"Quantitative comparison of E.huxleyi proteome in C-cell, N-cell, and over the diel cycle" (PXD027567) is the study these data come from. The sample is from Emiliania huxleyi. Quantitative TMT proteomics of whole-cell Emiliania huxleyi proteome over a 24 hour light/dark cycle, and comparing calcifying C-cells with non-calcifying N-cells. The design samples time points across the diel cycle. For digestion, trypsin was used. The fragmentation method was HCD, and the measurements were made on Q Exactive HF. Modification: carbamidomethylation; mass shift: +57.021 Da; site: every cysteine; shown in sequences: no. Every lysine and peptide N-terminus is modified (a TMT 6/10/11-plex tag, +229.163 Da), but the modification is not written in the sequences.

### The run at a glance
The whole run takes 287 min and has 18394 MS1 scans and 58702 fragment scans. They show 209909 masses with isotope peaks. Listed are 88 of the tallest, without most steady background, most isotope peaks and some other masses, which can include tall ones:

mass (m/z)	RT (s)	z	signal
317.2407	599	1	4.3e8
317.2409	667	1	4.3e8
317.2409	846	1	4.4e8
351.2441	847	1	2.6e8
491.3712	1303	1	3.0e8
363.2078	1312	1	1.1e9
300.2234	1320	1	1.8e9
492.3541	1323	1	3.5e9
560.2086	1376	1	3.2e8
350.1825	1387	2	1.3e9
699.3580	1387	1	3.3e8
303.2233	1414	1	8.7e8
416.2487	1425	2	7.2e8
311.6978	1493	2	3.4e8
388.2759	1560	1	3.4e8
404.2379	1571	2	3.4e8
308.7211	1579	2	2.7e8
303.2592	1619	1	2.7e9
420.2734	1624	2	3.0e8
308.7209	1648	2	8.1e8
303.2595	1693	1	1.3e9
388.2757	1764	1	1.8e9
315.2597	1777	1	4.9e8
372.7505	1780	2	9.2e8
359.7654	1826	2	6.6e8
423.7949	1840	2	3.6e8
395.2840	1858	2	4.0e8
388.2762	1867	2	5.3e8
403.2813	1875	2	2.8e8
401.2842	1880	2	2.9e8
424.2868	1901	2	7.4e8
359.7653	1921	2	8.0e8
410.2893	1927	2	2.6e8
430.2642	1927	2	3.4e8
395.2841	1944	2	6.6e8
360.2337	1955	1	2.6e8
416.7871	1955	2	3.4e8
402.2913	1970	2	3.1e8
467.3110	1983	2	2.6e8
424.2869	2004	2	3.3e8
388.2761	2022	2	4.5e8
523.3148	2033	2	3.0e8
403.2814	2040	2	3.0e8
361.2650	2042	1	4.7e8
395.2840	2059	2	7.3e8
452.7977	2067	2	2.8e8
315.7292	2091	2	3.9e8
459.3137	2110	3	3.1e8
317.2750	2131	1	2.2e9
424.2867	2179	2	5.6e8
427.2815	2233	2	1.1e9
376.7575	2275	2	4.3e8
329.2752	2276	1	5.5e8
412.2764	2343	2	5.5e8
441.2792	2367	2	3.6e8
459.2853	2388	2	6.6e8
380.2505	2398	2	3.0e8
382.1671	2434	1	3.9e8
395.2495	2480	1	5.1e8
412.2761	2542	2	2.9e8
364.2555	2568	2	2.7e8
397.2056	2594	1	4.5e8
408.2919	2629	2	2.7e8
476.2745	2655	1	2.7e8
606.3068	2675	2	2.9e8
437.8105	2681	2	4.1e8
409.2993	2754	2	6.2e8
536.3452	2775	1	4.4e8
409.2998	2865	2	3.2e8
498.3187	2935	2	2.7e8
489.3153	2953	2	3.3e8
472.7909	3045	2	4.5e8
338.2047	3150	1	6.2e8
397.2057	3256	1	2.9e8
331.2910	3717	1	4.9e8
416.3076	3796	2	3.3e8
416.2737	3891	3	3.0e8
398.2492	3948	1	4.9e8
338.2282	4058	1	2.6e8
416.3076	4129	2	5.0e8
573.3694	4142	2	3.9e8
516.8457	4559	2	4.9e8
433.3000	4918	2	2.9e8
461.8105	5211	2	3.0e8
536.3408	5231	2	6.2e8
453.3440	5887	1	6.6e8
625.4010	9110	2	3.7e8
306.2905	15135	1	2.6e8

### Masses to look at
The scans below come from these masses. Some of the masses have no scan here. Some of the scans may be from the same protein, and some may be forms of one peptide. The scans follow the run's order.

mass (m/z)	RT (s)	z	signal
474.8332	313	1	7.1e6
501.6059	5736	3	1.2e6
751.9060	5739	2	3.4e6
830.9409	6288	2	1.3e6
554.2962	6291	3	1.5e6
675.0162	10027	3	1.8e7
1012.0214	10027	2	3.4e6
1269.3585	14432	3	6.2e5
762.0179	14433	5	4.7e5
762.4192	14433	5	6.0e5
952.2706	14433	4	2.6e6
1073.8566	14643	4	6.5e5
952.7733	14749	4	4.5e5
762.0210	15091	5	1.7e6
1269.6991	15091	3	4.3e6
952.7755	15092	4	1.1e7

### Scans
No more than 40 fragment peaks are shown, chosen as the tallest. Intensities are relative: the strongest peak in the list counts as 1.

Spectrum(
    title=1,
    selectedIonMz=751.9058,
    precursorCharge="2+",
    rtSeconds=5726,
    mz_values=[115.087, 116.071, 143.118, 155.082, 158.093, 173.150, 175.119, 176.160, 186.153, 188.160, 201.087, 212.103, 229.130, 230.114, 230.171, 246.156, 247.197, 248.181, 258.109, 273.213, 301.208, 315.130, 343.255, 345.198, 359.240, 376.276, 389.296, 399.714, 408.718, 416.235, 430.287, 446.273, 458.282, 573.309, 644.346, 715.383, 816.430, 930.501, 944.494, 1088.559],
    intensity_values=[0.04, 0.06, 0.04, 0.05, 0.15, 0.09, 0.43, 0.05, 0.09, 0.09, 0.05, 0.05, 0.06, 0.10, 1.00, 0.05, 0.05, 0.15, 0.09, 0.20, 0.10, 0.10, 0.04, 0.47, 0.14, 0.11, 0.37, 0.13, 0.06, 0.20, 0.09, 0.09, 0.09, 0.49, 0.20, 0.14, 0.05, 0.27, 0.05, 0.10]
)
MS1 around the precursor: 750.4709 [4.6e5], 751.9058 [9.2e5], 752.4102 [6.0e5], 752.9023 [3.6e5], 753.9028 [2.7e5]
Marked peaks:
y1 +R	175.12
y2 +A	246.16
y3 +L	359.24
y9	930.50
b1 +D	345.20
b2 +L	458.28
b3 +D	573.31
b4 +A	644.35
b5 +A	715.38
b6 +T	816.43
b7 +Q	944.49
y1-NH3	158.09
y2-NH3	229.13
a2	430.29
internal AE	201.09
internal TQ-H2O	212.10
internal TQ	230.11
internal DAA	258.11
whole tag	230.17
Putative peptide: DLDAATQAELAR [almost certain]
From: ATP synthase subunit alpha, chloroplastic (atpA, Q4G397)

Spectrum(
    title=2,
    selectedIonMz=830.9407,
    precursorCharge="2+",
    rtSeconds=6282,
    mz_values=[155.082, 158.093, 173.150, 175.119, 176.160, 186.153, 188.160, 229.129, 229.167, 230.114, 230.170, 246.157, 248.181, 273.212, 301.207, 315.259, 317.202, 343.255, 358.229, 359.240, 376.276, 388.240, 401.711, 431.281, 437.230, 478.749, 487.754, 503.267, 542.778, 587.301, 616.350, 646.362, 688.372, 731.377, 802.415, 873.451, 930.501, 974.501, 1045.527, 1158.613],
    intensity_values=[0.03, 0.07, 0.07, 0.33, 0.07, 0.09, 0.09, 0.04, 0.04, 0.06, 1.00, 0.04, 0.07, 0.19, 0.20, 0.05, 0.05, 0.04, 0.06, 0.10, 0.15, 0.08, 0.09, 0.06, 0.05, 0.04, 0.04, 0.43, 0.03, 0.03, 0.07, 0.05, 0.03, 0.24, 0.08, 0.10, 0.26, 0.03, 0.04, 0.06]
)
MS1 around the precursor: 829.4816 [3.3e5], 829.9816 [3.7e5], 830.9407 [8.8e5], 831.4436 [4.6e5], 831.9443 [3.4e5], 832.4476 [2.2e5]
Against scan 1, the neutral mass is about 158.07 Da heavier. Recurring here: that scan's y1, y2, y3 and y9. Shifted by that mass: scan 1's b1 to 503.27 (b3 here), b2 to 616.35 (b4 here), b3 to 731.38 (b5 here), b4 to 802.42 (b6 here), b5 to 873.45 (b7 here).
Marked peaks:
y1 +R	175.12
y2 +A	246.16
y3 +L	359.24
y9	930.50
y10 +D	1045.53
y11 +L	1158.61
b1 +A	301.21
b2 +S	388.24
b3 +D	503.27
b4 +L	616.35
b5 +D	731.38
b6 +A	802.42
b7 +A	873.45
b8 +T	974.50
y1-NH3	158.09
y2-NH3	229.13
a1	273.21
internal TQ	230.11
whole tag	230.17
Putative peptide: ASDLDAATQAELAR [almost certain]
From: ATP synthase subunit alpha, chloroplastic (atpA, Q4G397)

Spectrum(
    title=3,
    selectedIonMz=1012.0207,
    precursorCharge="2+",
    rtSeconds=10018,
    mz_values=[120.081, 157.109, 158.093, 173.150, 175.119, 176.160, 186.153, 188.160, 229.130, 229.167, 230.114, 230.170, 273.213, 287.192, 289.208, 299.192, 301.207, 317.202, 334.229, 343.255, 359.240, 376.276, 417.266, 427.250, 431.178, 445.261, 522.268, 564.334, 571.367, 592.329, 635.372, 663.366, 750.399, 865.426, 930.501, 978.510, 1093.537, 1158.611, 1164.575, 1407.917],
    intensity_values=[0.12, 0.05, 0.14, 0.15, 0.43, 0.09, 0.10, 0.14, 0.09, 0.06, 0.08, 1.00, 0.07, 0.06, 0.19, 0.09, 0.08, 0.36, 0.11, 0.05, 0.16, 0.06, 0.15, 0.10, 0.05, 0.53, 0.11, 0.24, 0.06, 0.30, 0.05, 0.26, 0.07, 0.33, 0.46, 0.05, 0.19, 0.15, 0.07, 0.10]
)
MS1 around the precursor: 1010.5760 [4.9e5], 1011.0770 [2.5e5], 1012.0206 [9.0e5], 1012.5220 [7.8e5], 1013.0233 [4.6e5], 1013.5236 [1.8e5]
Relative to scan 2, this peptide measures about 362.16 Da heavier. The peaks in common include scan 2's y1, y3, y9 and y11. Moved by the same mass: scan 2's b1 to 663.37 (b4 here), b2 to 750.40 (b5 here), b3 to 865.43 (b6 here), b4 to 978.51 (b7 here), b5 to 1093.54 (b8 here).
Marked peaks:
y1 +R	175.12
y3 +LA	359.24
y9	930.50
y11 +LD	1158.61
b1 +S	317.20
b2 +Q	445.26
b3 +F	592.33
b4 +A	663.37
b5 +S	750.40
b6 +D	865.43
b7 +L	978.51
b8 +D	1093.54
b9 +A	1164.58
y1-H2O	157.11
y1-NH3	158.09
y2-NH3	229.13
b2-H2O	427.25
a1	289.21
a2	417.27
a3	564.33
a4	635.37
internal TQ	230.11
internal SDLD	431.18
Imm-F	120.08
whole tag	230.17
Putative peptide: SQFASDLDAATQAELAR [almost certain]
From: ATP synthase subunit alpha, chloroplastic (atpA, Q4G397)

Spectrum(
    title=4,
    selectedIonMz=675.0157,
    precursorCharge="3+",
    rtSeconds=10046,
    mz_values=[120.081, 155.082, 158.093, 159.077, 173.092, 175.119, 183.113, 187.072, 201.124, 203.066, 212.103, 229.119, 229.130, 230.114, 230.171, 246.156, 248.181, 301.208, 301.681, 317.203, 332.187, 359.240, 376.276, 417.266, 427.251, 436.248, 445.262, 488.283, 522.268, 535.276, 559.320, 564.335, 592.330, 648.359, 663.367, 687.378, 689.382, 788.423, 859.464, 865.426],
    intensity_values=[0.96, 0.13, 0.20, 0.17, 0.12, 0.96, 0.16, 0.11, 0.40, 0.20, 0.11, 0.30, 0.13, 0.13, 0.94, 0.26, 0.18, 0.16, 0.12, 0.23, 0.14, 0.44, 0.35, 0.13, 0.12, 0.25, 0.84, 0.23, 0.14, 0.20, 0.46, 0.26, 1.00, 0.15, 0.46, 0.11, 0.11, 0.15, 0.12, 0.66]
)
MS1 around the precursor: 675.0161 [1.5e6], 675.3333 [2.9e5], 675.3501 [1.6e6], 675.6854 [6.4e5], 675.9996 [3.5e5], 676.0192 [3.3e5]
Same neutral mass as scan 3, at another charge and at about the same time. The peaks in common include scan 3's b1, b2, b3, b4, b6, y1 and y3.
Marked peaks:
y1 +R	175.12
y2 +A	246.16
y3 +L	359.24
y4 +E	488.28
y5 +A	559.32
y6 +Q	687.38
y7 +T	788.42
y8 +A	859.46
b1 +S	317.20
b2 +Q	445.26
b3 +F	592.33
b4 +A	663.37
b6 +SD	865.43
y1-NH3	158.09
y2-NH3	229.13
b2-H2O	427.25
a2	417.27
a3	564.34
internal AT-H2O	155.08
internal AS	159.08
internal AT	173.09
internal DA	187.07
internal DL-CO	201.12
internal SD	203.07
internal TQ-H2O	212.10
internal DL	229.12
internal TQ	230.11
Imm-F	120.08
whole tag	230.17
Putative peptide: SQFASDLDAATQAELAR [almost certain]
From: ATP synthase subunit alpha, chloroplastic (atpA, Q4G397)

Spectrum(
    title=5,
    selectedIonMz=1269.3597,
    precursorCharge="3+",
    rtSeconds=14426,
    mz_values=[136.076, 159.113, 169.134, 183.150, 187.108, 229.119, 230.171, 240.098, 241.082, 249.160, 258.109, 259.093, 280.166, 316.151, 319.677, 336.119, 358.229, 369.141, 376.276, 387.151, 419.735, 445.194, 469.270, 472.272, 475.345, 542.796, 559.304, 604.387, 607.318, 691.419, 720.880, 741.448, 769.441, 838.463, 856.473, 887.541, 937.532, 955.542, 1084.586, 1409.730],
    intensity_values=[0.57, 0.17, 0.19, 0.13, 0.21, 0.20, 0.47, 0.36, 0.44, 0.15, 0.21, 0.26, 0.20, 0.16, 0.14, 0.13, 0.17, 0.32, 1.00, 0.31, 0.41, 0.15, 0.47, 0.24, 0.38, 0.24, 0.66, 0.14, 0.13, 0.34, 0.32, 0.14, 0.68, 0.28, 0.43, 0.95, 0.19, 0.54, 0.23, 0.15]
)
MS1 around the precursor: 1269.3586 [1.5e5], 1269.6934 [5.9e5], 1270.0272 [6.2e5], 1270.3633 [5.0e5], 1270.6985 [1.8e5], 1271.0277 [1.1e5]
Marked peaks:
y1 +K	376.28
y2 +V	475.35
y3 +E	604.39
y4 +S	691.42
y6 +PV	887.54
b1 +Q	358.23
b2 +N	472.27
b3 +S	559.30
b5 +PI	769.44
b6 +S	856.47
b7 +V	955.54
b8 +E	1084.59
b6-H2O	838.46
b7-H2O	937.53
a5	741.45
internal SV-CO	159.11
internal SV	187.11
internal VE	229.12
internal EQ-H2O	240.10
internal EE-H2O	241.08
internal EQ	258.11
internal EE	259.09
internal SVE	316.15
internal N[Deamidated]GY	336.12
internal EEQ-H2O	369.14
internal EEQ	387.15
internal SVEE	445.19
Imm-Y	136.08
whole tag	230.17
Putative peptide: QNSPISVEEQVAIIYAGIN[Deamidated]GYLDTIPVSEVK [highly likely]
From: ATP synthase subunit alpha, chloroplastic (atpA, Q4G397)

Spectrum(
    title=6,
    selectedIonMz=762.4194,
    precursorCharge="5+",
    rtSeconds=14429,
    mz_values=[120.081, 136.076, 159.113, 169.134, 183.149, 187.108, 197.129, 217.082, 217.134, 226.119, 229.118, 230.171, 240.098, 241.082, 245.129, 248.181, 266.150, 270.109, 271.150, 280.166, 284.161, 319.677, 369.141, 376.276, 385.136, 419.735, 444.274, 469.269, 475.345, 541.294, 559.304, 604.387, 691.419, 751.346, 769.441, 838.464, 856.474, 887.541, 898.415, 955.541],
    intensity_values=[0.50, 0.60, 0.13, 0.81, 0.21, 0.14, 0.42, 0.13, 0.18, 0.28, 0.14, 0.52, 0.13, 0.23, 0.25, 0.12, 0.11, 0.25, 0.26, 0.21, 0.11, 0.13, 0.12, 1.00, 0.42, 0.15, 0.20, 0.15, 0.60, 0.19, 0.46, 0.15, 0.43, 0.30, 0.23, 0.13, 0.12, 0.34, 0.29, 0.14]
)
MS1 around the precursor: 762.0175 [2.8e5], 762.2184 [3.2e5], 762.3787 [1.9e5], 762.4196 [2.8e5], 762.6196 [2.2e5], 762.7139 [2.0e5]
Marked peaks:
y1 +K	376.28
y2 +V	475.35
y3 +E	604.39
y4 +S	691.42
y6 +PV	887.54
y6^2	444.27
b3 +QNS	559.30
b5 +PI	769.44
b6 +S	856.47
b7 +V	955.54
b3-H2O	541.29
b6-H2O	838.46
internal SV-CO	159.11
internal PV-CO	169.13
internal SV	187.11
internal PV	197.13
internal DT	217.08
internal VE	229.12
internal PVS-H2O	266.15
internal PVS	284.16
Imm-Y	136.08
whole tag	230.17
Putative peptide: QNSPISVEEQVAIIYAGIN[Deamidated]GYLDTIPVSEVK with an M+2 precursor [highly likely]
From: ATP synthase subunit alpha, chloroplastic (atpA, Q4G397)

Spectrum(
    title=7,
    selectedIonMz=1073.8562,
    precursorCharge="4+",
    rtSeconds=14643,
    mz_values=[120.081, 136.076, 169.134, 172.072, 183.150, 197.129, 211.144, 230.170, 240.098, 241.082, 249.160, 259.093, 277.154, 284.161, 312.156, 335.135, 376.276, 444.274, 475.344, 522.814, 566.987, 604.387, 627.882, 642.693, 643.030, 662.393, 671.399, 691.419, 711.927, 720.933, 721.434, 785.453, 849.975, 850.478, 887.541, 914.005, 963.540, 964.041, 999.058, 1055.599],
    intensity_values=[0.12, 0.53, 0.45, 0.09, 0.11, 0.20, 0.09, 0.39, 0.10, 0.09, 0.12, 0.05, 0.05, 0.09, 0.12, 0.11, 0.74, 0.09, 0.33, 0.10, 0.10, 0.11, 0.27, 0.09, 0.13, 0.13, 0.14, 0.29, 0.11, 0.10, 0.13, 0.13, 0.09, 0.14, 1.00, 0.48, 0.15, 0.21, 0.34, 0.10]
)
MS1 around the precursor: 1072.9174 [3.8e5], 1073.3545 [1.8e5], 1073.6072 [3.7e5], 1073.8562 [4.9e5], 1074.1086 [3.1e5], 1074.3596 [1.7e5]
Marked peaks:
y1 +K	376.28
y2 +V	475.34
y3 +E	604.39
y4 +S	691.42
y6 +PV	887.54
y6^2	444.27
b5^2	522.81
b7^2 +PI	627.88
b8^2 +S	671.40
b9^2 +V	720.93
b10^2 +E	785.45
b11^2 +E	849.98
b12^2 +Q	914.01
b13^2 +V	963.54
b14^2 +A	999.06
b15^2 +I	1055.60
b8-H2O^2	662.39
b9-H2O^2	711.93
internal PV-CO	169.13
internal NG	172.07
internal PI-CO	183.15
internal PV	197.13
internal PI	211.14
internal EE-H2O	241.08
internal IY-CO	249.16
internal EE	259.09
internal IY	277.15
internal PVS	284.16
internal NGY	335.14
Imm-Y	136.08
whole tag	230.17
b9^2 13C	721.43
b11^2 13C	850.48
b13^2 13C	964.04
Putative peptide: QKQNSPISVEEQVAIIYAGINGYLDTIPVSEVK with an M+2 precursor [highly likely]
From: ATP synthase subunit alpha, chloroplastic (atpA, Q4G397)

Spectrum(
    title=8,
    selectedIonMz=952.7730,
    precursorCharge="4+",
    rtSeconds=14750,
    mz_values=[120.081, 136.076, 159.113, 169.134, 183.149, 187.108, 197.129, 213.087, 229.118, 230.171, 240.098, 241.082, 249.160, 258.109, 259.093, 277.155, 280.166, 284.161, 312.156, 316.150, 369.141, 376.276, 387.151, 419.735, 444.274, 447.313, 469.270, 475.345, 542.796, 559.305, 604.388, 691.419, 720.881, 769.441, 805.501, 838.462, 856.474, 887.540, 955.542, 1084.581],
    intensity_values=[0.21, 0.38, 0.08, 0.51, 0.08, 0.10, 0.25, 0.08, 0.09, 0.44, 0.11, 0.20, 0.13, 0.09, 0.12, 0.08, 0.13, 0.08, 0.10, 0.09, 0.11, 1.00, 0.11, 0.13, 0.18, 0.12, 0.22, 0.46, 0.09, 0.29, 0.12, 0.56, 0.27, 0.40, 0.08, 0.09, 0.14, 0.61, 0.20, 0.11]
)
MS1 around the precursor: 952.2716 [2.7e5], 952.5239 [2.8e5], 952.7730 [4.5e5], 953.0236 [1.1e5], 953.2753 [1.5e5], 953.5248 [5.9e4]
Marked peaks:
y1 +K	376.28
y2 +V	475.35
y3 +E	604.39
y4 +S	691.42
y6 +PV	887.54
y6^2	444.27
b3 +QNS	559.31
b5 +PI	769.44
b6 +S	856.47
b7 +V	955.54
b8 +E	1084.58
b6-H2O	838.46
internal SV-CO	159.11
internal PV-CO	169.13
internal SV	187.11
internal PV	197.13
internal VE	229.12
internal EQ-H2O	240.10
internal EE-H2O	241.08
internal IY-CO	249.16
internal EQ	258.11
internal EE	259.09
internal IY	277.16
internal PVS	284.16
internal SVE	316.15
internal EEQ-H2O	369.14
internal EEQ	387.15
Imm-Y	136.08
whole tag	230.17
Putative peptide: QNSPISVEEQVAIIYAGIN[Deamidated]GYLDTIPVSEVK with an M+2 precursor [highly likely]
From: ATP synthase subunit alpha, chloroplastic (atpA, Q4G397)

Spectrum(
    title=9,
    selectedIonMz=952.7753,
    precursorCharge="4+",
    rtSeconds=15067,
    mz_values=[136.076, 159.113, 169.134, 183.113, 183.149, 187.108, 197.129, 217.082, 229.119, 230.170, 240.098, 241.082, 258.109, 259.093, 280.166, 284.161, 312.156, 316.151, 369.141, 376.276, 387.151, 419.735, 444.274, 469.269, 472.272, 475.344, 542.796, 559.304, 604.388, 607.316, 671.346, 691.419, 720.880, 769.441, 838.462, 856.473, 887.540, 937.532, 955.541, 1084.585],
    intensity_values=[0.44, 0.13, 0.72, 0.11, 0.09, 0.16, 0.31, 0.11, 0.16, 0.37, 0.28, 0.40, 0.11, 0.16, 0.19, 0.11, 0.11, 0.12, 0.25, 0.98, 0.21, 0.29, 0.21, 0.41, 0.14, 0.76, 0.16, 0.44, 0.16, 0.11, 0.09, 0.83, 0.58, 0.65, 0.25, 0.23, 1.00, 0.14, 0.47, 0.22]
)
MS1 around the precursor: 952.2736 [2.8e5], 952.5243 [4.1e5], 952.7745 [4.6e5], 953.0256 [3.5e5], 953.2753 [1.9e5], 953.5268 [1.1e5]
Marked peaks:
y1 +K	376.28
y2 +V	475.34
y3 +E	604.39
y4 +S	691.42
y6 +PV	887.54
y6^2	444.27
b2 +QN	472.27
b3 +S	559.30
b5 +PI	769.44
b6 +S	856.47
b7 +V	955.54
b8 +E	1084.59
b6-H2O	838.46
b7-H2O	937.53
internal SV-CO	159.11
internal PV-CO	169.13
internal SV	187.11
internal PV	197.13
internal DT	217.08
internal VE	229.12
internal EQ-H2O	240.10
internal EE-H2O	241.08
internal EQ	258.11
internal EE	259.09
internal PVS	284.16
internal SVE	316.15
internal EEQ-H2O	369.14
internal EEQ	387.15
Imm-Y	136.08
whole tag	230.17
Putative peptide: QNSPISVEEQVAIIYAGINGYLDTIPVSEVK with an M+3 precursor [about even] or QNSPISVEEQVAIIYAGIN[Deamidated]GYLDTIPVSEVK with an M+2 precursor [less likely]
From: ATP synthase subunit alpha, chloroplastic (atpA, Q4G397)

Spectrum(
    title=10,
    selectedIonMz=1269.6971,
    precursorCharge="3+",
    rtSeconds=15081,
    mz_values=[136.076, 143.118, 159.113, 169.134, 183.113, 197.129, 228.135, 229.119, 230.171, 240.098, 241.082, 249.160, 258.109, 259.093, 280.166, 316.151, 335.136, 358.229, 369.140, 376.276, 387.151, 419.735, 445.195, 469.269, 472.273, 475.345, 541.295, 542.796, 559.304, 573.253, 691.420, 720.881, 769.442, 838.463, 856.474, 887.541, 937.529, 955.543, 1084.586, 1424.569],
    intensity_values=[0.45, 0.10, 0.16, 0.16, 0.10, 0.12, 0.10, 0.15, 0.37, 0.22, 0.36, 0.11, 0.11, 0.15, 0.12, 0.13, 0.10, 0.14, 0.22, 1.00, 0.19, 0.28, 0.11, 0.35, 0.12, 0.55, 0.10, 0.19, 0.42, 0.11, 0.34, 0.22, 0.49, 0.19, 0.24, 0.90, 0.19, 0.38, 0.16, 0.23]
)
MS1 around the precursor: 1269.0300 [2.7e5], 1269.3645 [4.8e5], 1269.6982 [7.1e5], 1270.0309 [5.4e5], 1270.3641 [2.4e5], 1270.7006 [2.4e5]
Marked peaks:
y1 +K	376.28
y2 +V	475.35
y4 +SE	691.42
y6 +PV	887.54
b1 +Q	358.23
b2 +N	472.27
b3 +S	559.30
b5 +PI	769.44
b6 +S	856.47
b7 +V	955.54
b8 +E	1084.59
b3-H2O	541.30
b6-H2O	838.46
b7-H2O	937.53
internal PV-CO	169.13
internal PV	197.13
internal QV	228.14
internal VE	229.12
internal EQ-H2O	240.10
internal EE-H2O	241.08
internal EQ	258.11
internal EE	259.09
internal SVE	316.15
internal NGY	335.14
internal EEQ-H2O	369.14
internal EEQ	387.15
internal SVEE	445.20
Imm-Y	136.08
whole tag	230.17
Putative peptide: QNSPISVEEQVAIIYAGINGYLDTIPVSEVK with an M+2 precursor [more likely than not] or QNSPISVEEQVAIIYAGIN[Deamidated]GYLDTIPVSEVK with an M+1 precursor [less likely]
From: ATP synthase subunit alpha, chloroplastic (atpA, Q4G397)

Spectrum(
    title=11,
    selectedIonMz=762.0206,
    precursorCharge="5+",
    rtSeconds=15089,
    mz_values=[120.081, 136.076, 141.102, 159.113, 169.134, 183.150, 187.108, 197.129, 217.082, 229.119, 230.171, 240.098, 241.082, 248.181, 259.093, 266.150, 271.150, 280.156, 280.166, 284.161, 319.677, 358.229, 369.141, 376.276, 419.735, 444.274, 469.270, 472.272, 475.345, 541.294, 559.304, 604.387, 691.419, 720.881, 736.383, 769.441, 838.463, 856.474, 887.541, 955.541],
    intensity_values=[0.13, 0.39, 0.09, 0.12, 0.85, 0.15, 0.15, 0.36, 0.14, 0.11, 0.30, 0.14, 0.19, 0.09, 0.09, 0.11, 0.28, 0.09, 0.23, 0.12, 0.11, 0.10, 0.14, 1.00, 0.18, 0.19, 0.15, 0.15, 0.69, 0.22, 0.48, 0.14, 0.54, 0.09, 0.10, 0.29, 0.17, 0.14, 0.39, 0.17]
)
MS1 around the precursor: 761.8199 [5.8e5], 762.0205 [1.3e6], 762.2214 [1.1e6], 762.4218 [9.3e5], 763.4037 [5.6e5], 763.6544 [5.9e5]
Marked peaks:
y1 +K	376.28
y2 +V	475.35
y3 +E	604.39
y4 +S	691.42
y6 +PV	887.54
y6^2	444.27
b1 +Q	358.23
b2 +N	472.27
b3 +S	559.30
b5 +PI	769.44
b6 +S	856.47
b7 +V	955.54
b3-H2O	541.29
b6-H2O	838.46
internal SV-CO	159.11
internal PV-CO	169.13
internal SV	187.11
internal PV	197.13
internal DT	217.08
internal VE	229.12
internal EE-H2O	241.08
internal EE	259.09
internal PVS-H2O	266.15
internal PVS	284.16
Imm-Y	136.08
whole tag	230.17
Putative peptide: QNSPISVEEQVAIIYAGINGYLDTIPVSEVK with an M+1 precursor [more likely than not] or QNSPISVEEQVAIIYAGIN[Deamidated]GYLDTIPVSEVK [less likely]
From: ATP synthase subunit alpha, chloroplastic (atpA, Q4G397)

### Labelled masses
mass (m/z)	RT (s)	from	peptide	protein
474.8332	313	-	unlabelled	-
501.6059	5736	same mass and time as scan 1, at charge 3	DLDAATQAELAR	atpA
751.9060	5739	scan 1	DLDAATQAELAR	atpA
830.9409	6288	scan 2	ASDLDAATQAELAR	atpA
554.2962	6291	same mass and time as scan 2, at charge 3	ASDLDAATQAELAR	atpA
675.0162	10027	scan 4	SQFASDLDAATQAELAR	atpA
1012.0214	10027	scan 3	SQFASDLDAATQAELAR	atpA
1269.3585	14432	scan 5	QNSPISVEEQVAIIYAGIN[Deamidated]GYLDTIPVSEVK	atpA
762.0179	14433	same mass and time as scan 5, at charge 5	QNSPISVEEQVAIIYAGIN[Deamidated]GYLDTIPVSEVK	atpA
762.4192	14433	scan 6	QNSPISVEEQVAIIYAGIN[Deamidated]GYLDTIPVSEVK with an M+2 precursor	atpA
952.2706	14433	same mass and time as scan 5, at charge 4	QNSPISVEEQVAIIYAGIN[Deamidated]GYLDTIPVSEVK	atpA
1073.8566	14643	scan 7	QKQNSPISVEEQVAIIYAGINGYLDTIPVSEVK with an M+2 precursor	atpA
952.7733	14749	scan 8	QNSPISVEEQVAIIYAGIN[Deamidated]GYLDTIPVSEVK with an M+2 precursor	atpA
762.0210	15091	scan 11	QNSPISVEEQVAIIYAGINGYLDTIPVSEVK with an M+1 precursor (uncertain)	atpA
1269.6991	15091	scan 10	QNSPISVEEQVAIIYAGINGYLDTIPVSEVK with an M+2 precursor (uncertain)	atpA
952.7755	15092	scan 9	QNSPISVEEQVAIIYAGINGYLDTIPVSEVK with an M+3 precursor (uncertain)	atpA

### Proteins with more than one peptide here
- Scans 1, 2, 3, 4, 5, 6, 7, 8, 9, 10 and 11: 5 peptides of ATP synthase subunit alpha, chloroplastic (atpA, Q4G397). These scans cover residues 397-413 and 423-455 of its 499 residues.